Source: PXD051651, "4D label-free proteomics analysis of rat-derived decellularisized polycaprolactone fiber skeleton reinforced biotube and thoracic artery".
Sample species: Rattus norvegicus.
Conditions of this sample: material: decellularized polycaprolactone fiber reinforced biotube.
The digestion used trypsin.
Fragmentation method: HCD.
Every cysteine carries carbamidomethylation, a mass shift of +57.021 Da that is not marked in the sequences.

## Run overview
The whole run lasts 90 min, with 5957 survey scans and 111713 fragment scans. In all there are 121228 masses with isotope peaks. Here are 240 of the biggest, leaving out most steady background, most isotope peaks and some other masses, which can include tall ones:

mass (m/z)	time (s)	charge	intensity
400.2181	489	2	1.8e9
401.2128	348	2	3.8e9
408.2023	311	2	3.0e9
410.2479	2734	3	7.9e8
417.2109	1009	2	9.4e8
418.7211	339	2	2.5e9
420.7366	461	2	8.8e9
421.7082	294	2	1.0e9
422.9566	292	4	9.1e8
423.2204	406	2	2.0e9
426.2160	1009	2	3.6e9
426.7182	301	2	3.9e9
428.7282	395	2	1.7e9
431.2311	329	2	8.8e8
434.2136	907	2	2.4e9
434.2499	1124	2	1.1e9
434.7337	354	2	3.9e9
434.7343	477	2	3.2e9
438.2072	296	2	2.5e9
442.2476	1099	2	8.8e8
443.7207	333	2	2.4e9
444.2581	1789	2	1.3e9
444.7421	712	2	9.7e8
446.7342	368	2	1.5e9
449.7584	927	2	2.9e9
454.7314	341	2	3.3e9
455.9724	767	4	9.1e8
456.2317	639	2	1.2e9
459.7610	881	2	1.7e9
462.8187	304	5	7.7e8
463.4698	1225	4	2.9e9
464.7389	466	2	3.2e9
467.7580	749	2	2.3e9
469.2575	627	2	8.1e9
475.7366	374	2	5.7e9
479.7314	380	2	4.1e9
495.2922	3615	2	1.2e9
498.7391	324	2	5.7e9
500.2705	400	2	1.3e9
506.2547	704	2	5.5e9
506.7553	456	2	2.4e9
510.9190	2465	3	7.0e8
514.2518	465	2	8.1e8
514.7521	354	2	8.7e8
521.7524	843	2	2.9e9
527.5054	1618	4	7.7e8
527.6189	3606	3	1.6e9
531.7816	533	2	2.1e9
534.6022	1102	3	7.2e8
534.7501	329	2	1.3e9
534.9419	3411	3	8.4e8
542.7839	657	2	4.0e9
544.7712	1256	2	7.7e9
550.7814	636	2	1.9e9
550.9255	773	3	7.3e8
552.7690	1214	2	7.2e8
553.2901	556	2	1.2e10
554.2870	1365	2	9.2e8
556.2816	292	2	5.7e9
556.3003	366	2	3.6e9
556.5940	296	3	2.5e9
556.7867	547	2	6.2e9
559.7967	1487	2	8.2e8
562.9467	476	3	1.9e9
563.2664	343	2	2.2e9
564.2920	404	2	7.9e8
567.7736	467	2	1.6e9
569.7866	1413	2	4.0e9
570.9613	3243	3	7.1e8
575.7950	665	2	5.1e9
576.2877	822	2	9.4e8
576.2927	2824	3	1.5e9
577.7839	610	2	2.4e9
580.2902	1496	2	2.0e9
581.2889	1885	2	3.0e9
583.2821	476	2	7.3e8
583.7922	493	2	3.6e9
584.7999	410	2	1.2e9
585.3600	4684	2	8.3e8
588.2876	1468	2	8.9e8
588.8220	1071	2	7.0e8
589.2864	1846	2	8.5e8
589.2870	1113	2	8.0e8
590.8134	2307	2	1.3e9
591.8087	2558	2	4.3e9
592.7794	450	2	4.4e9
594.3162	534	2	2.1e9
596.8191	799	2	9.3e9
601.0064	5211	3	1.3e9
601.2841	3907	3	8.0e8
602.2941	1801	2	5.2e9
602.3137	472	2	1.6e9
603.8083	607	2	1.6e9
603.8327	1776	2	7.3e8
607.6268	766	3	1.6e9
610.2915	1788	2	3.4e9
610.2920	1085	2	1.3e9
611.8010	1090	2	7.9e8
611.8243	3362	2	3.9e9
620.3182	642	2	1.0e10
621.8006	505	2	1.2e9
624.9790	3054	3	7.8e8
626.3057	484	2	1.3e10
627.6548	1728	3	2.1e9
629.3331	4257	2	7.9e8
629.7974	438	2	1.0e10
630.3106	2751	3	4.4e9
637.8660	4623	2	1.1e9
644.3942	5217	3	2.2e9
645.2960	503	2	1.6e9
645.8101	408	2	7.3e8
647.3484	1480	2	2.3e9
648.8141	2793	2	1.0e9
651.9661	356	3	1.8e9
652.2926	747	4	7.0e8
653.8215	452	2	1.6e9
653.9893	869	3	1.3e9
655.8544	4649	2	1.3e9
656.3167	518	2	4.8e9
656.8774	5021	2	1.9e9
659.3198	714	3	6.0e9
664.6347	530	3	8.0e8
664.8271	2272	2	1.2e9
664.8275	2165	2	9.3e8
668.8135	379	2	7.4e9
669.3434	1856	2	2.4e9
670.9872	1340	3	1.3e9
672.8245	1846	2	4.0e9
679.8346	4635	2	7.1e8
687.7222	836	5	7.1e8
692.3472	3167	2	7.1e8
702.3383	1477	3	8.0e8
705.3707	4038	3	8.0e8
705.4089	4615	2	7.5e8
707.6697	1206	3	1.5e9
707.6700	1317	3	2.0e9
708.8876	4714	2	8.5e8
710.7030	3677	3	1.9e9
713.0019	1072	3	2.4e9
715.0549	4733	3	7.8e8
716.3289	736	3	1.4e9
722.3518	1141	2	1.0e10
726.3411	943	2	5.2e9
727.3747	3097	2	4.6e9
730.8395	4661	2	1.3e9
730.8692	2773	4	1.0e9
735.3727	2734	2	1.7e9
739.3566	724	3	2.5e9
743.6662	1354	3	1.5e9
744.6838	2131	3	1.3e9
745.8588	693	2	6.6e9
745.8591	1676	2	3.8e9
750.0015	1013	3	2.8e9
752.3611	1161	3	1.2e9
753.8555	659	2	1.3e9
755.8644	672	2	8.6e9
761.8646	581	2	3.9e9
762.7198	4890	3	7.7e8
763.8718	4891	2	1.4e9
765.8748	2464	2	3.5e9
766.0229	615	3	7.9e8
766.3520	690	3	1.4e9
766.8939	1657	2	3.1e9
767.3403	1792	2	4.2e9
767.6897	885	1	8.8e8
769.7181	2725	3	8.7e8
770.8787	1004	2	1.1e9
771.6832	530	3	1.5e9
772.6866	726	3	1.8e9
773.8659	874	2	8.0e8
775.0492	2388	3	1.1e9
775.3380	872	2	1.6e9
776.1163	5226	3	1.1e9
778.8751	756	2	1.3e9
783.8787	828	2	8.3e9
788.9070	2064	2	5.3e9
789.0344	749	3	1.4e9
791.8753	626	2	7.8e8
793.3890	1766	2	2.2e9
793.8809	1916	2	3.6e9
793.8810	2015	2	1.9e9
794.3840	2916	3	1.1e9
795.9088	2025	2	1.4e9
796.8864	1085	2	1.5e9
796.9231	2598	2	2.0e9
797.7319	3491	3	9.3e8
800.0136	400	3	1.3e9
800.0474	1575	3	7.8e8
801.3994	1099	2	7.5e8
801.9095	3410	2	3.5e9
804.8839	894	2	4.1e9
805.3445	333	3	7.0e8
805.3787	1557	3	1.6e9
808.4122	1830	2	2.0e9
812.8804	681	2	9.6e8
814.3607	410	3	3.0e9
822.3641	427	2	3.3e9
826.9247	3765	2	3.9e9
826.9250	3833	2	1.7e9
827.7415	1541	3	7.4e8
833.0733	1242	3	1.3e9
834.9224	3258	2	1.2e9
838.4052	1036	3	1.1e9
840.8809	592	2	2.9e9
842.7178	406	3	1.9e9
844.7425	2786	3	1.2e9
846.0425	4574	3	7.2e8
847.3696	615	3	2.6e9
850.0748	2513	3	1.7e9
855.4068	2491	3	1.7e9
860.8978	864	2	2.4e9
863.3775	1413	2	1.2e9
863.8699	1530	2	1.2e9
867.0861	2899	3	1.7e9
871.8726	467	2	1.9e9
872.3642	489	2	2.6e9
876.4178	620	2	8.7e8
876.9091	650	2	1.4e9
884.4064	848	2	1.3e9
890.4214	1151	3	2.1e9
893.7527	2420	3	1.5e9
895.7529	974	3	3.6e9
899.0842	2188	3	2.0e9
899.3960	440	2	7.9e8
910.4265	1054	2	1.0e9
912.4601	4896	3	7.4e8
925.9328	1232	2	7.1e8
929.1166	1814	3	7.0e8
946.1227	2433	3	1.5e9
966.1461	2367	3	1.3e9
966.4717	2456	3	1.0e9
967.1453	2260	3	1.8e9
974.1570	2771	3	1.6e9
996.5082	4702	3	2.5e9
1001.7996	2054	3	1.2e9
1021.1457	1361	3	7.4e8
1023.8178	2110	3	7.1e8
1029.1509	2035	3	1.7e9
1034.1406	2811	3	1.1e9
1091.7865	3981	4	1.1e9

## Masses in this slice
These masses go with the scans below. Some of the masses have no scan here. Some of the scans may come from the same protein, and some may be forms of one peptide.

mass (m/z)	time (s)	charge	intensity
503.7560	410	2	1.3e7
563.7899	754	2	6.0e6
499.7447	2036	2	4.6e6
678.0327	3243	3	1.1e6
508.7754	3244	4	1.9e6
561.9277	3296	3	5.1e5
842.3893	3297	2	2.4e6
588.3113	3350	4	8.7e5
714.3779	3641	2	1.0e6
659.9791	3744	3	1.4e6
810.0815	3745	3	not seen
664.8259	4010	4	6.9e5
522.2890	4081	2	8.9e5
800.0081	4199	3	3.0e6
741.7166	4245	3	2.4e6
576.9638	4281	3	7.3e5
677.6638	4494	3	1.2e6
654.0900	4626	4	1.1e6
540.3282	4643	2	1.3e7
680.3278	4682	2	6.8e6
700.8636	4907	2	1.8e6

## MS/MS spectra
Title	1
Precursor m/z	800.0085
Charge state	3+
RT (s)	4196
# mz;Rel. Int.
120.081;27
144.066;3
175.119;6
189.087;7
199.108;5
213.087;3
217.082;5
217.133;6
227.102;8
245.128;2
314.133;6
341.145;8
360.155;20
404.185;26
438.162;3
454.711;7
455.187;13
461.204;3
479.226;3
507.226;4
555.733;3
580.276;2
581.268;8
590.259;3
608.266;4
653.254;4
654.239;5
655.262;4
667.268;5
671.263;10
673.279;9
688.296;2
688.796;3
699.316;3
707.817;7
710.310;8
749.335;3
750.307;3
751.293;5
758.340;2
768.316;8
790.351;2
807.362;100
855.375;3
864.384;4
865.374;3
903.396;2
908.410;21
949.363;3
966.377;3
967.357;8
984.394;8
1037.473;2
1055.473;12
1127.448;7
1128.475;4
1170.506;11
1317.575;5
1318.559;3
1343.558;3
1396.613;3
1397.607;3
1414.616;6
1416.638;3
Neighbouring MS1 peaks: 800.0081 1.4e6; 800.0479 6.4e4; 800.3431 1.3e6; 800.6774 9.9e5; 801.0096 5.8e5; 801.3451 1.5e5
Interpretation: DTPENNPDTPFDFTPENYER
Confidence in the match: 0.99
From: NADH dehydrogenase [ubiquinone] flavoprotein 2, mitochondrial (Ndufv2, P19234)
Peak labels:
120.081 → F immonium
175.119 → y1
189.087 → a2
199.108 → int TP
213.087 → int PD
217.082 → b2
217.133 → int PF-CO
227.102 → int PE
245.128 → int PF
314.133 → b3
341.145 → int PEN
360.155 → int PFD
404.185 → y6(2+)
454.711 → y7(2+)
455.187 → int PENN
461.204 → int DTPF
507.226 → int PFDF
581.268 → y4
653.254 → b6-H2O
654.239 → b6-NH3
667.268 → int PENNPD
671.263 → b6
673.279 → int PDTPFD
707.817 → y11(2+)
710.310 → y5
749.335 → y12-H2O(2+)
750.307 → b7-H2O
751.293 → b7-NH3
758.340 → y12(2+)
768.316 → b7
807.362 → y6
855.375 → y14-H2O(2+)
864.384 → y14(2+)
908.410 → y7
966.377 → b9-H2O
967.357 → b9-NH3
984.394 → b9
1037.473 → y8-H2O
1055.473 → y8
1170.506 → y9
1317.575 → y10
1396.613 → y11-H2O
1397.607 → y11-NH3
1414.616 → y11

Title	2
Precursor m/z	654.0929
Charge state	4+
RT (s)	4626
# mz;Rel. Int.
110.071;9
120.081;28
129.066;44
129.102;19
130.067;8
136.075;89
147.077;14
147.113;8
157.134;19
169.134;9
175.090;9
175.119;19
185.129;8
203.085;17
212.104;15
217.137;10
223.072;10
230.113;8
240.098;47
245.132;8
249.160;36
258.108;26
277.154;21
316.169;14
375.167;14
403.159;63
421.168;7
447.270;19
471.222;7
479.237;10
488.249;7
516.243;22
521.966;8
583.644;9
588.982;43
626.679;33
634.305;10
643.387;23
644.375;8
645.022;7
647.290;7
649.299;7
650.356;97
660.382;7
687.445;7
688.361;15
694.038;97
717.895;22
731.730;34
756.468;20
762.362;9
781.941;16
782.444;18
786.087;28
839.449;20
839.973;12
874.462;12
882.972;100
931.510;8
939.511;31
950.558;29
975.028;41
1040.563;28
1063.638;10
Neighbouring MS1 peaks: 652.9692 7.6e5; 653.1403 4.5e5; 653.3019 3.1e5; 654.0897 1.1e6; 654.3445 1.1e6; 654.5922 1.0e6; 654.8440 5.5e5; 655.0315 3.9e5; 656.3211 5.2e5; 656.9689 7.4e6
Interpretation: EQYLMAISDKDQQLGHLQNLLR
Confidence in the match: 0.99
From: Golgin B1 (Golgb1, G3V6A8)
Peak labels:
110.071 → H immonium
136.075 → Y immonium
157.134 → int AI-CO
175.090 → int MA-CO
175.119 → y1
185.129 → int AI
203.085 → int MA
217.137 → int LM-CO
230.113 → a2
240.098 → b2-H2O
245.132 → int LM
249.160 → int YL-CO
258.108 → b2
277.154 → int YL
316.169 → int LMA
403.159 → b3-H2O
421.168 → b3
447.270 → y7(2+)
516.243 → b4-H2O
588.982 → y15(3+)
626.679 → y16(3+)
643.387 → y5
647.290 → b5-H2O
650.356 → y17(3+)
660.382 → y11(2+)
694.038 → y18(3+)
717.895 → y12(2+)
731.730 → y19(3+)
756.468 → y6
781.941 → y13(2+)
782.444 → y13(2+) iso1
786.087 → y20(3+)
839.449 → y14(2+)
874.462 → y15-NH3(2+)
882.972 → y15(2+)
939.511 → y16(2+)
950.558 → y8
975.028 → y17(2+)
1040.563 → y18(2+)
1063.638 → y9

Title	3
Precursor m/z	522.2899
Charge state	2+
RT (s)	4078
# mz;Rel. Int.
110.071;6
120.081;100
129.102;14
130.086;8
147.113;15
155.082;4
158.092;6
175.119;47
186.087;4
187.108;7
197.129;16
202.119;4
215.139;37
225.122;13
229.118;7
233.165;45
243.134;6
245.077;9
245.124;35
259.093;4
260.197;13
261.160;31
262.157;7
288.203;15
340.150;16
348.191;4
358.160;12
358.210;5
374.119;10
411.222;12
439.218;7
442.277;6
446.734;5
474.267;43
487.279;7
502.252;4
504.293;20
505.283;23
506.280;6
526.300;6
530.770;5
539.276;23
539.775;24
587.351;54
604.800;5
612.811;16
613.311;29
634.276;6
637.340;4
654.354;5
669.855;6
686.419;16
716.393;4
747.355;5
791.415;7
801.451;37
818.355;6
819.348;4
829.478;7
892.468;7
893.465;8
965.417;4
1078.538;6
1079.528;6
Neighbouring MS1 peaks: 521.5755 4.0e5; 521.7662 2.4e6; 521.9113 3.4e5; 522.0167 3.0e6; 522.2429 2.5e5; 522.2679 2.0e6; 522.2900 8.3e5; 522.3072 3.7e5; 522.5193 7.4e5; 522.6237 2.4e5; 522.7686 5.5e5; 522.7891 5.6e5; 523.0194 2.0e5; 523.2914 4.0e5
Interpretation: ELDVLGELR
Confidence in the match: 0.99
From: Golgin B1 (Golgb1, G3V6A8)
Peak labels:
158.092 → y1-NH3
175.119 → y1
215.139 → a2
225.122 → b2-H2O
243.134 → b2
288.203 → y2
340.150 → b3-H2O
358.160 → b3
439.218 → b4-H2O
474.267 → y4
587.351 → y5
686.419 → y6
801.451 → y7
Probable second peptide in the scan: FIIDEELFGQTHQHELK/4 at m/z 521.77, with y1 147.113, y2 260.197, b2 261.160, y4 526.300, y5 654.354, b6 747.355, y6 791.415, y7 892.468

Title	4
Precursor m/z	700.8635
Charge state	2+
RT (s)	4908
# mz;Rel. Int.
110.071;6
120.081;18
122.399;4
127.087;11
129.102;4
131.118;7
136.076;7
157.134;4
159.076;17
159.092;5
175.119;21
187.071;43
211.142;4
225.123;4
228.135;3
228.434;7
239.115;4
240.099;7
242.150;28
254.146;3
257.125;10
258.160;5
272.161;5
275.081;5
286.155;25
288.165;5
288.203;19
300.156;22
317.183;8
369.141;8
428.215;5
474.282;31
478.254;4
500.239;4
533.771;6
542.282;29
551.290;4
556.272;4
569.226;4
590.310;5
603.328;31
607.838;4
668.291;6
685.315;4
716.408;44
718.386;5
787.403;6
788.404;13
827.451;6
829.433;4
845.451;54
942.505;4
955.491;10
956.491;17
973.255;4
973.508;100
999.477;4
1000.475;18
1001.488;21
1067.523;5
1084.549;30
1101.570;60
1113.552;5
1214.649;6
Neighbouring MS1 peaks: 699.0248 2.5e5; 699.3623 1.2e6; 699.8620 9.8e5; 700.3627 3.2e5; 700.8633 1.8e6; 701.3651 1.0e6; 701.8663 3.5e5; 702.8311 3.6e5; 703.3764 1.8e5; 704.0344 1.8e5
Interpretation: DALQQELEWLR
Confidence in the match: 0.99
From: Golgin B1 (Golgb1, G3V6A8)
Peak labels:
159.076 → a2
159.092 → W immonium
175.119 → y1
187.071 → b2
242.150 → int LQ
257.125 → int QQ
272.161 → a3
288.203 → y2
300.156 → b3
428.215 → b4
474.282 → y3
478.254 → y7-H2O(2+)
500.239 → int QELE
542.282 → y8-H2O(2+)
551.290 → y8(2+)
556.272 → b5
603.328 → y4
668.291 → b6-NH3
685.315 → b6
716.408 → y5
845.451 → y6
955.491 → y7-H2O
956.491 → y7-NH3
973.508 → y7
1084.549 → y8-NH3
1101.570 → y8
1214.649 → y9

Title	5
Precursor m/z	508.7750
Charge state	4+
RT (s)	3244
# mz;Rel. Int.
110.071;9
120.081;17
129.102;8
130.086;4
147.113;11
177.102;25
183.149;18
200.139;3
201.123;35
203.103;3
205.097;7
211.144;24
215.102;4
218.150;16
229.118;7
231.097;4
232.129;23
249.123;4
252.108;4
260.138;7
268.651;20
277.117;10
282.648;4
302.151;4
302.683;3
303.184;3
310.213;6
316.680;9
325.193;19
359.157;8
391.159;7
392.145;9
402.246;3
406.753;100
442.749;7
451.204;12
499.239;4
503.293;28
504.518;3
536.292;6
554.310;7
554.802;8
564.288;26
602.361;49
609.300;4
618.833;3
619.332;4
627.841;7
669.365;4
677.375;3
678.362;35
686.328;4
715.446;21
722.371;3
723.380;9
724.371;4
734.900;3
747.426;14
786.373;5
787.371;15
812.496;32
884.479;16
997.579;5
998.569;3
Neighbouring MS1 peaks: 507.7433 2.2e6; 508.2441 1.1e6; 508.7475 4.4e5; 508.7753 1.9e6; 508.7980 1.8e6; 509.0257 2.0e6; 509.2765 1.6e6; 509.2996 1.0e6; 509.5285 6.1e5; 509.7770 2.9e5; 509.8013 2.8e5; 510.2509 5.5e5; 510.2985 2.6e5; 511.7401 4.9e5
Interpretation: AQHNLLTEQIHSLSIEAK
Confidence in the match: 0.99
From: Golgin B1 (Golgb1, G3V6A8)
Peak labels:
110.071 → H immonium
129.102 → y1-H2O
130.086 → y1-NH3
147.113 → y1
200.139 → y2-H2O
201.123 → y2-NH3
218.150 → y2
282.648 → b5(2+)
359.157 → int TEQ
442.749 → y8(2+)
451.204 → b4
504.518 → precursor-NH3(4+)
536.292 → a5
554.310 → y10-H2O(2+)
554.802 → y10-NH3(2+)
564.288 → b5
618.833 → y11-H2O(2+)
619.332 → y11-NH3(2+)
627.841 → y11(2+)
669.365 → y12-H2O(2+)
677.375 → b6
678.362 → y12(2+)
734.900 → y13(2+)
747.426 → y7
884.479 → y8
997.579 → y9
Probable second peptide in the scan: GFPLVTVQR/2 at m/z 508.80, with b2 205.097, b3 302.151, y3 402.246, y4 503.293, y5 602.361, y6 715.446, y7 812.496

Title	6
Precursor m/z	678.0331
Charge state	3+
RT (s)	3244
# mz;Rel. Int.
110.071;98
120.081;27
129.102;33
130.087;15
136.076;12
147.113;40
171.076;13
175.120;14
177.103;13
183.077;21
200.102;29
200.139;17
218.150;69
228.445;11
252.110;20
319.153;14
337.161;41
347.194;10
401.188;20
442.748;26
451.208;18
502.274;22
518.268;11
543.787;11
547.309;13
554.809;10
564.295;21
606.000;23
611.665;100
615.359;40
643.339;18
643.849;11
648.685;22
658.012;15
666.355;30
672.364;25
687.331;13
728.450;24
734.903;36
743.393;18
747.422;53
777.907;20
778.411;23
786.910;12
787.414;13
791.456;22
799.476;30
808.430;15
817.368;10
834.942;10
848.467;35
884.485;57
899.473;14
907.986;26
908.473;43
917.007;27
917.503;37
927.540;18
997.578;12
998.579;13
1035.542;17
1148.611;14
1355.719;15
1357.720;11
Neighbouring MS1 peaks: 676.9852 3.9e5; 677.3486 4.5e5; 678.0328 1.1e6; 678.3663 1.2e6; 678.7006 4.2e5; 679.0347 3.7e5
Same neutral mass as scan 5, at another charge and at about the same time. The peaks in common include that scan's b5, y1, y2, y7, y8, y8(2+), y9 and y13(2+).
Interpretation: AQHNLLTEQIHSLSIEAK
Confidence in the match: 0.99
From: Golgin B1 (Golgb1, G3V6A8)
Peak labels:
110.071 → H immonium
129.102 → y1-H2O
130.087 → y1-NH3
147.113 → y1
183.077 → b2-NH3
200.102 → b2
200.139 → y2-H2O
218.150 → y2
252.110 → int HN
319.153 → b3-H2O
337.161 → b3
347.194 → y3
442.748 → y8(2+)
451.208 → b4
518.268 → b9(2+)
547.309 → y5
554.809 → y10-NH3(2+)
564.295 → b5
611.665 → y16(3+)
643.339 → b11(2+)
672.364 → precursor-NH3(3+)
734.903 → y13(2+)
743.393 → b13(2+)
747.422 → y7
777.907 → b14-H2O(2+)
778.411 → b7
786.910 → b14(2+)
787.414 → b14(2+) iso1
791.456 → y14(2+)
834.942 → b15-NH3(2+)
848.467 → y15(2+)
884.485 → y8
899.473 → b16-NH3(2+)
907.986 → b16(2+)
908.473 → y16-NH3(2+)
917.007 → y16(2+)
917.503 → y16(2+) iso1
997.578 → y9
1035.542 → b9
1148.611 → b10
1355.719 → y12
Probable second peptide in the scan: GPM[Oxidation]VSAQESQAQAILQQAR/3 at m/z 677.01, with y1 175.120, b4 401.188, y4 502.274, y5 615.359, y7 799.476, y8 927.540, y9 998.579

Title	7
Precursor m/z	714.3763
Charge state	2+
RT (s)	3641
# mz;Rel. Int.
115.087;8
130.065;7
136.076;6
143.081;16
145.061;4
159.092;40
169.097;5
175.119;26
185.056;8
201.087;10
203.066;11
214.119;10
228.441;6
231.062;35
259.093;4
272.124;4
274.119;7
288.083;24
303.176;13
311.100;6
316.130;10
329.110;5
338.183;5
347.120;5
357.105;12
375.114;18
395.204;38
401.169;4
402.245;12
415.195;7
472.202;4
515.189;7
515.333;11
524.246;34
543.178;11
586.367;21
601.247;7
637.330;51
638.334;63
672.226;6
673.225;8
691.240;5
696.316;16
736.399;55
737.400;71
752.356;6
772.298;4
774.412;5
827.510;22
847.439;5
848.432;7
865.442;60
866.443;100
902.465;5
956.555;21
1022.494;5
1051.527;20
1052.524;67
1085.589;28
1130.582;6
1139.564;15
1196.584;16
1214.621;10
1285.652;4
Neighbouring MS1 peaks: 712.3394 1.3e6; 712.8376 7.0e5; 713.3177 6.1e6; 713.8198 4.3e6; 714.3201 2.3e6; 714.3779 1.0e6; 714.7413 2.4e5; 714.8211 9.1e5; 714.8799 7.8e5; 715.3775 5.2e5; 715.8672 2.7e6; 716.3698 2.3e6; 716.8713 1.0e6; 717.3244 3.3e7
Interpretation: AAAEEELQALVQR
Confidence in the match: 0.99
From: Golgin B1 (Golgb1, G3V6A8)
Peak labels:
115.087 → a2
143.081 → b2
175.119 → y1
214.119 → b3
303.176 → y2
402.245 → y3
472.202 → b5
515.333 → y4
586.367 → y5
601.247 → b6
696.316 → b7-H2O
827.510 → y7
956.555 → y8
1085.589 → y9
1214.621 → y10
1285.652 → y11
Probable second peptide in the scan: DDGSWEVIEGYR/2 at m/z 713.32, with b2 231.062, b3 288.083, y2 338.183, b4 375.114, y3 395.204, y4 524.246, y5 637.330, y6 736.399, y7 865.442, y8 1051.527

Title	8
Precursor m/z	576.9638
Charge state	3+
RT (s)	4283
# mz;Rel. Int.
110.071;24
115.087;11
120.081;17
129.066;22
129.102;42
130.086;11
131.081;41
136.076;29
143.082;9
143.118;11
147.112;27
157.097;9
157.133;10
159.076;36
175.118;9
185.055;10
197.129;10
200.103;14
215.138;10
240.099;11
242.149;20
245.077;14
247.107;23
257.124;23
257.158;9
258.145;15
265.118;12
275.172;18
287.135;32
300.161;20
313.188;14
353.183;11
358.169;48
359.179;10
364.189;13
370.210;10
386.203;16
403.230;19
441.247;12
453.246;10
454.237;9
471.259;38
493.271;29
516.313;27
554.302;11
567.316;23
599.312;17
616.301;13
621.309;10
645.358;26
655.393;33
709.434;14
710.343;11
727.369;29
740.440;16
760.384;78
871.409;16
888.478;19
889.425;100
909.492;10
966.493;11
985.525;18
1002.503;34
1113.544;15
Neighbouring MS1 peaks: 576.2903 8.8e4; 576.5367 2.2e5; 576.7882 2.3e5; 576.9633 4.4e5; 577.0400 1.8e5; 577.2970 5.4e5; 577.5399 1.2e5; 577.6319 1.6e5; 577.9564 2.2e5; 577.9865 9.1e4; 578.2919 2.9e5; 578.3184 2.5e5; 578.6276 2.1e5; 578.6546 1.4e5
Interpretation: SAQALQQLEDELQQK
Confidence in the match: 0.99
From: Golgin B1 (Golgb1, G3V6A8)
Peak labels:
129.102 → y1-H2O
130.086 → y1-NH3
131.081 → a2
147.112 → y1
159.076 → b2
200.103 → int AQ
242.149 → int LQ
245.077 → int ED
257.124 → int QQ
257.158 → y2-H2O
258.145 → y2-NH3
275.172 → y2
287.135 → b3
313.188 → int QAL
358.169 → b4
370.210 → int LQQ
386.203 → y3-NH3
403.230 → y3
441.247 → int QALQ
453.246 → b5-H2O
454.237 → b5-NH3
471.259 → b5
516.313 → y4
599.312 → b6
621.309 → y10-NH3(2+)
645.358 → y5
710.343 → b7-NH3
727.369 → b7
760.384 → y6
871.409 → y7-H2O
889.425 → y7
1002.503 → y8
1113.544 → y9-NH3

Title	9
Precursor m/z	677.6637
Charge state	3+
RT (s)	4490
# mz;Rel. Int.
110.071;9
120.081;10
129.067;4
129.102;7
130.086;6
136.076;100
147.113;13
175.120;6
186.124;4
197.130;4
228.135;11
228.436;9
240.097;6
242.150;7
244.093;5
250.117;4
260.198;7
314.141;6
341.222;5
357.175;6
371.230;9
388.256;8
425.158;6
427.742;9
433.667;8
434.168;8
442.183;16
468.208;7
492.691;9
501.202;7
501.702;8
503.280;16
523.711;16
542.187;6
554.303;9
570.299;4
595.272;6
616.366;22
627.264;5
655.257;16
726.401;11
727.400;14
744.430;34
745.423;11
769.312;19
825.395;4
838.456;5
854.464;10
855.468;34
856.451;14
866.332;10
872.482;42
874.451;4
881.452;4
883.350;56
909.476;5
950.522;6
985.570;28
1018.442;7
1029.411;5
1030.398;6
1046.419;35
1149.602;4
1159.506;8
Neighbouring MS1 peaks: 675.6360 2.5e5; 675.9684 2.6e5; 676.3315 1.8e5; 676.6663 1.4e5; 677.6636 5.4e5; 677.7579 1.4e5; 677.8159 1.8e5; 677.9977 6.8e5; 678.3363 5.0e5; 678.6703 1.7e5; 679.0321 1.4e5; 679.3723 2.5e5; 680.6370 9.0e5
Interpretation: SSHDDINNYLQQLDQLK
Confidence in the match: 0.99
From: Golgin B1 (Golgb1, G3V6A8)
Peak labels:
110.071 → H immonium
129.102 → y1-H2O
130.086 → y1-NH3
136.076 → Y immonium
147.113 → y1
228.135 → int IN
242.150 → int LQ
244.093 → int DQ
260.198 → y2
357.175 → int QLD
371.230 → y3-NH3
388.256 → y3
427.742 → y7-H2O(2+)
433.667 → b8-NH3(2+)
434.168 → b8-NH3(2+) iso1
442.183 → b8(2+)
503.280 → y4
523.711 → b9(2+)
542.187 → b5
616.366 → y5
655.257 → b6
727.400 → y6-NH3
744.430 → y6
769.312 → b7
854.464 → y7-H2O
855.468 → y7-NH3
866.332 → b8-NH3
872.482 → y7
883.350 → b8
985.570 → y8
1046.419 → b9
1159.506 → b10

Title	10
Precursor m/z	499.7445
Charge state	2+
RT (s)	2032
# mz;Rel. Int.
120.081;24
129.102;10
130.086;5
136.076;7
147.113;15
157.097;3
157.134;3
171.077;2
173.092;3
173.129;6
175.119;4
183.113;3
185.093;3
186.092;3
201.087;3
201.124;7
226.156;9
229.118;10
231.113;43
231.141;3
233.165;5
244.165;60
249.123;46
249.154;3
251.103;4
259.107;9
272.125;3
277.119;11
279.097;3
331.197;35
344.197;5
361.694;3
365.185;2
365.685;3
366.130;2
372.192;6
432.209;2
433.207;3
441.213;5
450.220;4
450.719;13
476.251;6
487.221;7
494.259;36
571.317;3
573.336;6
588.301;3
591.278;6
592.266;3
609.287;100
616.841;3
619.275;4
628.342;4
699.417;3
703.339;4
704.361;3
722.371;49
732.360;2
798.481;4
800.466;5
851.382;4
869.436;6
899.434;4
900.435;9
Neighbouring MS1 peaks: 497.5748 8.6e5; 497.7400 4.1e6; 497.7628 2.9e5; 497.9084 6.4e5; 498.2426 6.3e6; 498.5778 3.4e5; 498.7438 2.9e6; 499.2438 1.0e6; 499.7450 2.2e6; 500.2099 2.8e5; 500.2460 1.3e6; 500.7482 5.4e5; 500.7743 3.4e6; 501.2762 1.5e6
Interpretation: EFIDYSPK
Confidence in the match: 0.99
From: NADH dehydrogenase [ubiquinone] 1 beta subcomplex subunit 5, mitochondrial (Ndufb5, D4A565)
Peak labels:
120.081 → F immonium
129.102 → y1-H2O
130.086 → y1-NH3
136.076 → Y immonium
147.113 → y1
157.097 → int SP-CO
185.093 → int SP
201.124 → int ID-CO
226.156 → y2-H2O
229.118 → int ID
244.165 → y2
249.123 → a2
251.103 → int YS
259.107 → b2-H2O
277.119 → b2
279.097 → int DY
331.197 → y3
361.694 → y6(2+)
366.130 → int DYS
372.192 → b3-H2O
476.251 → y4-H2O
487.221 → b4-H2O
494.259 → y4
591.278 → y5-H2O
592.266 → y5-NH3
609.287 → y5
704.361 → y6-H2O
722.371 → y6
869.436 → y7

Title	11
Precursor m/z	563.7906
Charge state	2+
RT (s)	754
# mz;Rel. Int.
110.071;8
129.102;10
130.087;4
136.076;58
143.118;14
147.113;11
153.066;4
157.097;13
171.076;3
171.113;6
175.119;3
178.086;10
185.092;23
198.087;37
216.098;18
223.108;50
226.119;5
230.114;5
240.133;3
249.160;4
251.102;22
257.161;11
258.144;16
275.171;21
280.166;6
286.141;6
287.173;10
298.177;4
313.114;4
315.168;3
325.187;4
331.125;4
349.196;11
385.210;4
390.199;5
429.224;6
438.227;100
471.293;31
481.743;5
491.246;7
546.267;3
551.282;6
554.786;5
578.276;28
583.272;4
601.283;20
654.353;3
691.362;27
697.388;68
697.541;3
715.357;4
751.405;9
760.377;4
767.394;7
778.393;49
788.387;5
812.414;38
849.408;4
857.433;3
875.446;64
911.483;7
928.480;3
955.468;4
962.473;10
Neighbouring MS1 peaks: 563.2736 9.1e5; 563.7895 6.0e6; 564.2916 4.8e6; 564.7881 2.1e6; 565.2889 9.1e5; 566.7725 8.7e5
Interpretation: GSAVDPEPVQK
Confidence in the match: 0.45
Competing matches: GSAVDPEPQVK, probability 0.30
Peak labels (first sequence):
129.102 → y1-H2O
130.087 → y1-NH3
147.113 → y1
198.087 → b3-H2O
216.098 → b3
257.161 → y2-H2O
258.144 → y2-NH3
275.171 → y2
286.141 → int AVD
287.173 → a4
315.168 → b4
325.187 → int PVQ
349.196 → y6(2+)
471.293 → y4
551.282 → int PEPVQ
554.786 → precursor-H2O(2+)
697.388 → y6
812.414 → y7
911.483 → y8
Probable second peptide in the scan: YSPSLSTDQK/2 at m/z 563.27, with b2 251.102, y3 390.199, y4 491.246, y5 578.276, y6 691.362, y7 778.393, y8 875.446, y9 962.473

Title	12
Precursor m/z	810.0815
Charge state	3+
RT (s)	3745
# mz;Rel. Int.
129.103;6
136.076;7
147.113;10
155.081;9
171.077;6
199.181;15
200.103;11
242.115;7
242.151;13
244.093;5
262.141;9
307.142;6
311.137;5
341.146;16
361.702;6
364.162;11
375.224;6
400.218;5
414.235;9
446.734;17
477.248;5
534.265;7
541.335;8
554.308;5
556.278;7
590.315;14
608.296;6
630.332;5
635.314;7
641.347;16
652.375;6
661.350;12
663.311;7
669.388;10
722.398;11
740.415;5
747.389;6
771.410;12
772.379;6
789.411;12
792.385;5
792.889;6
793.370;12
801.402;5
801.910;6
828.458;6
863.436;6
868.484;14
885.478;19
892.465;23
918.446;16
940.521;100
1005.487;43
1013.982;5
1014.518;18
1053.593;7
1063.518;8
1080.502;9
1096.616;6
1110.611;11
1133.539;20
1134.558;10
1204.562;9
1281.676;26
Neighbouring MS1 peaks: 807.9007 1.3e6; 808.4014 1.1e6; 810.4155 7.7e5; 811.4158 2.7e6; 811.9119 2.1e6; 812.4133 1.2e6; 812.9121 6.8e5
Interpretation: LISNLQAQLDQAQSEQASQLDK
Confidence in the match: 0.99
From: Golgin B1 (Golgb1, G3V6A8)
Peak labels:
129.103 → y1-H2O
147.113 → y1
199.181 → a2
262.141 → y2
375.224 → y3
400.218 → int ASQL
541.335 → b5
590.315 → y5
652.375 → b6-NH3
661.350 → y6
669.388 → b6
771.410 → y7-H2O
772.379 → y7-NH3
789.411 → y7
868.484 → b8
918.446 → y8
1005.487 → y9
1096.616 → b10
1133.539 → y10
1204.562 → y11

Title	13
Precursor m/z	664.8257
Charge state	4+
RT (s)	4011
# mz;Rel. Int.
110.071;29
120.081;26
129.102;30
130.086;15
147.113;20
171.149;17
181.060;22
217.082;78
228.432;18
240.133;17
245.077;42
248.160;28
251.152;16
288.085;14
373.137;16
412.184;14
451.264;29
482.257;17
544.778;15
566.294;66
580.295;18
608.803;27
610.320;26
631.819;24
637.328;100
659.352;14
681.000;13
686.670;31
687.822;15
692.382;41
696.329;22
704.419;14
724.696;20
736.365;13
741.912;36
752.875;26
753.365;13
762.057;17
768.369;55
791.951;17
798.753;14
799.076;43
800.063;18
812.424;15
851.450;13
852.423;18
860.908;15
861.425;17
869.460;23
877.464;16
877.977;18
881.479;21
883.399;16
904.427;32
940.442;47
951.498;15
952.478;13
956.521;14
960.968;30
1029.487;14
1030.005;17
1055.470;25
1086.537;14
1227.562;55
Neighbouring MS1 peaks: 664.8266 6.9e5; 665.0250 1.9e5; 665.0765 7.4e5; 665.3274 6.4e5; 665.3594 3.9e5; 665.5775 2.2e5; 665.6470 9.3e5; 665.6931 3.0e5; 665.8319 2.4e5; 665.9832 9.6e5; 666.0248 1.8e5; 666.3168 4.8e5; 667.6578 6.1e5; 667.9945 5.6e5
Interpretation: DEQLLHLSSELESSHNQVQSFTK
Confidence in the match: 0.99
From: Golgin B1 (Golgb1, G3V6A8)
Peak labels:
110.071 → H immonium
120.081 → F immonium
129.102 → y1-H2O
130.086 → y1-NH3
147.113 → y1
217.082 → a2
245.077 → b2
248.160 → y2
373.137 → b3
451.264 → int LHLS
482.257 → y4
544.778 → y9(2+)
610.320 → y5
631.819 → y11(2+)
686.670 → y18(3+)
687.822 → y12-NH3(2+)
696.329 → y12(2+)
736.365 → b6
752.875 → y13(2+)
762.057 → y20(3+)
860.908 → y15(2+)
904.427 → y16(2+)
951.498 → y8
960.968 → y17(2+)
1029.487 → y18(2+)

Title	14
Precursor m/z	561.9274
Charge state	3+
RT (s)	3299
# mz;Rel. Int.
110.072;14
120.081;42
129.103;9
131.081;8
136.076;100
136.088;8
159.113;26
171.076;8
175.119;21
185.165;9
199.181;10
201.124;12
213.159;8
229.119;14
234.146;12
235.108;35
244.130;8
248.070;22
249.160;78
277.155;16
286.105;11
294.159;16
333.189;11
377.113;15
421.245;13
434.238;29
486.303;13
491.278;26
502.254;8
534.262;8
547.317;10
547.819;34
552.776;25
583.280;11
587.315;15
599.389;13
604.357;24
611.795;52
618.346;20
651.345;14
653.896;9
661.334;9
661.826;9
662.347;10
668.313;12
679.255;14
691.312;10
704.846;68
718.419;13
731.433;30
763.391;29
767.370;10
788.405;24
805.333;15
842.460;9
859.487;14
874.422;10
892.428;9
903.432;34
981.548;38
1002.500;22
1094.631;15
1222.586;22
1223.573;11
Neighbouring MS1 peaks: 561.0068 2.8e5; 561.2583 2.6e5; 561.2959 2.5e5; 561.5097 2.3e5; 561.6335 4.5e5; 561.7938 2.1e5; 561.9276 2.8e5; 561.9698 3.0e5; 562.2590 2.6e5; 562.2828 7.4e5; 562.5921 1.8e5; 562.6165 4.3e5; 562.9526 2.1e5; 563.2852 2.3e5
Interpretation: FNCEQLETDLTASR
Confidence in the match: 0.90
From: Golgin B1 (Golgb1, G3V6A8)
Peak labels:
120.081 → F immonium
175.119 → y1
333.189 → y3
434.238 → y4
547.317 → y5
662.347 → y6
679.255 → b5
763.391 → y7
874.422 → y8-H2O
892.428 → y8
Probable second peptide in the scan: SCEVIIGSTHILTPR/3 at m/z 561.64, with b2 248.070, b3 377.113, y4 486.303, y5 599.389, y9 981.548, y10 1094.631

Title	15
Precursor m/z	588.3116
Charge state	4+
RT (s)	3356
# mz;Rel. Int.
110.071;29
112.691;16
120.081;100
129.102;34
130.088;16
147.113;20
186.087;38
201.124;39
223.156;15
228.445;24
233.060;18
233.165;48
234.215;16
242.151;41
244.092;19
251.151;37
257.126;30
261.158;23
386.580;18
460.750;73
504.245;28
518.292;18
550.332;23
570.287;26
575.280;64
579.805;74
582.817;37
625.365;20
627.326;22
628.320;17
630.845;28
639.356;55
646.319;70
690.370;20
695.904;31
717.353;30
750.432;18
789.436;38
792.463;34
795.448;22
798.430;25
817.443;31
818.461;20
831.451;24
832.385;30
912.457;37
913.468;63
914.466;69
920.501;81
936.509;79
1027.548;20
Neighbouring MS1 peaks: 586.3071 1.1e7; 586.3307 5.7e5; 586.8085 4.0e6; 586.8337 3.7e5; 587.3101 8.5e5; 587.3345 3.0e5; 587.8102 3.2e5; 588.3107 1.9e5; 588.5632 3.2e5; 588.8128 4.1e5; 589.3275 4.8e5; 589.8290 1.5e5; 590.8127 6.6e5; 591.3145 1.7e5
Interpretation: HLSVILEKDELIQDAAAENNK
Confidence in the match: 0.99
From: Golgin B1 (Golgb1, G3V6A8)
Peak labels:
110.071 → H immonium
129.102 → y1-H2O
130.088 → y1-NH3
147.113 → y1
223.156 → a2
251.151 → b2
261.158 → y2
504.245 → y4
518.292 → b9(2+)
550.332 → b5
575.280 → y5
582.817 → b10(2+)
630.845 → b11-NH3(2+)
639.356 → b11(2+)
646.319 → y6
695.904 → b12(2+)
717.353 → y7
792.463 → b7
817.443 → b14(2+)
832.385 → y8

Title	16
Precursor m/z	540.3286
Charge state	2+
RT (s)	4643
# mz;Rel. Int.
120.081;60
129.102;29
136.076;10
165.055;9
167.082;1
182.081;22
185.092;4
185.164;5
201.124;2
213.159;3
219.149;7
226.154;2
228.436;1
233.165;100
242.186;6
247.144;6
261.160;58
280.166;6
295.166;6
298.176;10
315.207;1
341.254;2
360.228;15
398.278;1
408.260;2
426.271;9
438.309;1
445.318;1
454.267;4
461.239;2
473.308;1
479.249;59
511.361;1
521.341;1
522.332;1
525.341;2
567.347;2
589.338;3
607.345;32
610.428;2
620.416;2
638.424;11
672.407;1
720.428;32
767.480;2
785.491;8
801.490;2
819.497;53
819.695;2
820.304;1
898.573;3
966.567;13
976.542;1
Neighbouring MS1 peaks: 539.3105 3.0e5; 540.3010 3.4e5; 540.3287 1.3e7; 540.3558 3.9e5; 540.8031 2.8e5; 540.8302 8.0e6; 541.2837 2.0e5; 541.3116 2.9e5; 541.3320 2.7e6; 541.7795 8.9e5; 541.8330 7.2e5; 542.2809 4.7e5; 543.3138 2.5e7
Interpretation: LFVIKPSLY
Confidence in the match: 0.99
From: NADH dehydrogenase [ubiquinone] 1 beta subcomplex subunit 5, mitochondrial (Ndufb5, D4A565)
Peak labels:
120.081 → F immonium
136.076 → Y immonium
167.082 → int PS-H2O
182.081 → y1
185.092 → int PS
185.164 → int VI-CO
201.124 → int SL
213.159 → int VI
219.149 → int FV-CO
226.154 → int KP
233.165 → a2
242.186 → int IK
247.144 → int FV
261.160 → b2
280.166 → int PSL-H2O
295.166 → y2
298.176 → int PSL
341.254 → int VIK
360.228 → b3
426.271 → int IKPS
438.309 → int VIKP
445.318 → a4
461.239 → y4-H2O
473.308 → b4
479.249 → y4
589.338 → y5-H2O
607.345 → y5
720.428 → y6
767.480 → b7-H2O
785.491 → b7
801.490 → y7-H2O
819.497 → y7
898.573 → b8
966.567 → y8

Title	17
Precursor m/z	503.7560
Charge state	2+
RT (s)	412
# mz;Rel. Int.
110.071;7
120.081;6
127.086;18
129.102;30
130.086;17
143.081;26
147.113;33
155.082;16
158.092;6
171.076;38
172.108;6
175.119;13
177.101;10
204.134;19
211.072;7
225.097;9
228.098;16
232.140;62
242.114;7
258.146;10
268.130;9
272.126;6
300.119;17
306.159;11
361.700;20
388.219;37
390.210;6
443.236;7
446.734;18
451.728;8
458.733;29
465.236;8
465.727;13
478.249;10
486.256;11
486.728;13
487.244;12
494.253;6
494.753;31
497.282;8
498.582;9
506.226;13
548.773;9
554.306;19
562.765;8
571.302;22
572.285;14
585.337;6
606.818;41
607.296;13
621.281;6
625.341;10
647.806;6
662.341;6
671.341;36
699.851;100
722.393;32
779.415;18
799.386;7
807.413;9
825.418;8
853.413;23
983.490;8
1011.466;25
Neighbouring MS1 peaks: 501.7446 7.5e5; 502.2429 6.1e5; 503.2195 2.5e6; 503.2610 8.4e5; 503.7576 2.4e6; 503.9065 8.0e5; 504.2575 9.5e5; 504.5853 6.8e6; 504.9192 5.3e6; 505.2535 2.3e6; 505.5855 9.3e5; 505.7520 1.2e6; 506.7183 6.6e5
Interpretation: QASLETTEK
Confidence in the match: 0.90
From: Golgin B1 (Golgb1, G3V6A8)
Peak labels:
129.102 → y1-H2O
130.086 → y1-NH3
147.113 → y1
172.108 → a2
258.146 → y2-H2O
478.249 → y4
494.753 → precursor-H2O(2+)
607.296 → y5
807.413 → y7

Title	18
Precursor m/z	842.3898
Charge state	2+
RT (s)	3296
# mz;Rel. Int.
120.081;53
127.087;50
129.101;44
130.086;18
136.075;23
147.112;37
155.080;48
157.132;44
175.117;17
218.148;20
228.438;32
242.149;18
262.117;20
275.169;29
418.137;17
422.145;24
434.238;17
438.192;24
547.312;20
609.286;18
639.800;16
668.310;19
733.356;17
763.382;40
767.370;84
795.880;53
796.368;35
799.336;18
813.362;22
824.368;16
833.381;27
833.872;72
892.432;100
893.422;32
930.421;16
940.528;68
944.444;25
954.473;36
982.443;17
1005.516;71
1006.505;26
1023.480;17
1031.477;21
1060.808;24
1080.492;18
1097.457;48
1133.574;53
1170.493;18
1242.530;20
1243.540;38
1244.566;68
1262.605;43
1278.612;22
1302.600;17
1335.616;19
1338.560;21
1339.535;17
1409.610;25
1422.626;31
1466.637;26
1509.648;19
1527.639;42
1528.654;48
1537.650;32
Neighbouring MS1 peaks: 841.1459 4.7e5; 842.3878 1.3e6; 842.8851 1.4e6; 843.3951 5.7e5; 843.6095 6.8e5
Same neutral mass as scan 14, in a different charge state and at about the same time. The peaks in common include scan 14's y1, y4, y5, y7 and y8.
Interpretation: FNCEQLETDLTASR
Confidence in the match: 0.90
From: Golgin B1 (Golgb1, G3V6A8)
Peak labels:
120.081 → F immonium
175.117 → y1
262.117 → b2
418.137 → int CEQ
422.145 → b3
434.238 → y4
547.312 → y5
763.382 → y7
833.381 → precursor-H2O(2+)
833.872 → precursor-NH3(2+)
892.432 → y8
1005.516 → y9
1133.574 → y10
1262.605 → y11
1422.626 → b12
1509.648 → b13

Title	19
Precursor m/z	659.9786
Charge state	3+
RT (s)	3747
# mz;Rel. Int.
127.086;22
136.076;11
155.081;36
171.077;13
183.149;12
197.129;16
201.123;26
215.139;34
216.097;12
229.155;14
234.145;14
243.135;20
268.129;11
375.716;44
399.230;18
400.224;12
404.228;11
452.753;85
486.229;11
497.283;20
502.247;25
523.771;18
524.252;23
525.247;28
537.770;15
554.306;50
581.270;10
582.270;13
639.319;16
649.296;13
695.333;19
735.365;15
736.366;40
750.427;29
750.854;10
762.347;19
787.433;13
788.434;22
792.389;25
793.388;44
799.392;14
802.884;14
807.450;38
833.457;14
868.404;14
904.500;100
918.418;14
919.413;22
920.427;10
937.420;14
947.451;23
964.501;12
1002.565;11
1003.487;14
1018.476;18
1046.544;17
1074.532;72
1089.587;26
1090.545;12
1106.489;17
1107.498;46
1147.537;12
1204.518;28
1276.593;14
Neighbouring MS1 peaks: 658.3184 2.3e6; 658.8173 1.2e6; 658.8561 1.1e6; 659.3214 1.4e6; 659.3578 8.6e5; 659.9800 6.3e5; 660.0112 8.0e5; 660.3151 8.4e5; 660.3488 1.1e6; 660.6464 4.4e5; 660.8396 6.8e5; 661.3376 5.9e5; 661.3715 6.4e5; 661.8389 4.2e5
Interpretation: ELMSQLEEAGQLYHDSK
Confidence in the match: 0.99
From: Golgin B1 (Golgb1, G3V6A8)
Peak labels:
136.076 → Y immonium
215.139 → a2
234.145 → y2
243.135 → b2
486.229 → y4
649.296 → y5
695.333 → y12(2+)
750.854 → y13-NH3(2+)
802.884 → y14(2+)
868.404 → y15(2+)
947.451 → y8
1147.537 → y10
1276.593 → y11

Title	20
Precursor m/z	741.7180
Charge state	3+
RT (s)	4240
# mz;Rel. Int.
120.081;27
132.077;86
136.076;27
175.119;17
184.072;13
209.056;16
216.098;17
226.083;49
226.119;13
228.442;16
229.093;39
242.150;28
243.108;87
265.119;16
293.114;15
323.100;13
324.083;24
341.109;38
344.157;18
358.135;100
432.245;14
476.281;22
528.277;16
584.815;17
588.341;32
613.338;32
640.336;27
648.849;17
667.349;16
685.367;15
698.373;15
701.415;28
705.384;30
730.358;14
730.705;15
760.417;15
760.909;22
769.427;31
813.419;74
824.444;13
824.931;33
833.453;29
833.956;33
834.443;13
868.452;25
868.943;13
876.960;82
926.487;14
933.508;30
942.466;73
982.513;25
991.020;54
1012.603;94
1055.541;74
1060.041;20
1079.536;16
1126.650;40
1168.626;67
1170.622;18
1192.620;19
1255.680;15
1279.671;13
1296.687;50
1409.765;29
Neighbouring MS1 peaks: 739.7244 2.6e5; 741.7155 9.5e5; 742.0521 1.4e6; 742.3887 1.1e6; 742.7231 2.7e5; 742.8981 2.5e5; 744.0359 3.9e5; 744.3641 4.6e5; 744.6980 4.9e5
Interpretation: NQDLSQQLQLLEAEHSTLR
Confidence in the match: 0.99
From: Golgin B1 (Golgb1, G3V6A8)
Peak labels:
175.119 → y1
216.098 → int SQ
226.083 → b2-NH3
242.150 → int QL
243.108 → b2
341.109 → b3-NH3
344.157 → int SQQ
358.135 → b3
476.281 → y4
528.277 → y9(2+)
584.815 → y10(2+)
613.338 → y5
640.336 → y11-NH3(2+)
648.849 → y11(2+)
705.384 → y12(2+)
760.417 → y13-H2O(2+)
760.909 → y13-NH3(2+)
769.427 → y13(2+)
813.419 → y7
824.444 → y14-H2O(2+)
824.931 → y14-NH3(2+)
833.453 → y14(2+)
833.956 → y14(2+) iso1
868.452 → y15-NH3(2+)
876.960 → y15(2+)
933.508 → y16(2+)
942.466 → y8
982.513 → y17-NH3(2+)
991.020 → y17(2+)
1055.541 → y9
1168.626 → y10
1279.671 → y11-NH3
1296.687 → y11
1409.765 → y12

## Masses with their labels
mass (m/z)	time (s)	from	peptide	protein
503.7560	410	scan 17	QASLETTEK	Golgb1
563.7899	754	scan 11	GSAVDPEPVQK (only a guess)	-
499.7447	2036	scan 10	EFIDYSPK	Ndufb5
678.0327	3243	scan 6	AQHNLLTEQIHSLSIEAK	Golgb1
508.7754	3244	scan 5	AQHNLLTEQIHSLSIEAK	Golgb1
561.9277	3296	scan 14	FNCEQLETDLTASR	Golgb1
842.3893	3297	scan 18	FNCEQLETDLTASR	Golgb1
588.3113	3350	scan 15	HLSVILEKDELIQDAAAENNK	Golgb1
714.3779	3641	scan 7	AAAEEELQALVQR	Golgb1
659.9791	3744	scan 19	ELMSQLEEAGQLYHDSK	Golgb1
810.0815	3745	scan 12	LISNLQAQLDQAQSEQASQLDK	Golgb1
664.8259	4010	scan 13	DEQLLHLSSELESSHNQVQSFTK	Golgb1
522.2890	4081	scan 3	ELDVLGELR	Golgb1
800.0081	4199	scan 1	DTPENNPDTPFDFTPENYER	Ndufv2
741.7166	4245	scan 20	NQDLSQQLQLLEAEHSTLR	Golgb1
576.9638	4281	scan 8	SAQALQQLEDELQQK	Golgb1
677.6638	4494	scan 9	SSHDDINNYLQQLDQLK	Golgb1
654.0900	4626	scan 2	EQYLMAISDKDQQLGHLQNLLR	Golgb1
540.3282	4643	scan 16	LFVIKPSLY	Ndufb5
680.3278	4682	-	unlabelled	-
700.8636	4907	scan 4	DALQQELEWLR	Golgb1

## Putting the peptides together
- Scans 2, 3, 4, 5, 6, 7, 8, 9, 12, 13, 14, 15, 17, 18, 19 and 20: 14 peptides of Golgin B1 (Golgb1, G3V6A8). These scans cover residues 157-178, 295-313, 415-429, 747-755, 781-798, 966-976, 1074-1086, 1747-1755, 1807-1823, 2265-2281, 2331-2344, 2464-2484, 2782-2804 and 2937-2958 of its 3228 residues.
- Scans 10 and 16: 2 peptides of NADH dehydrogenase [ubiquinone] 1 beta subcomplex subunit 5, mitochondrial (Ndufb5, D4A565). These scans cover residues 96-104 and 219-226 of its 231 residues.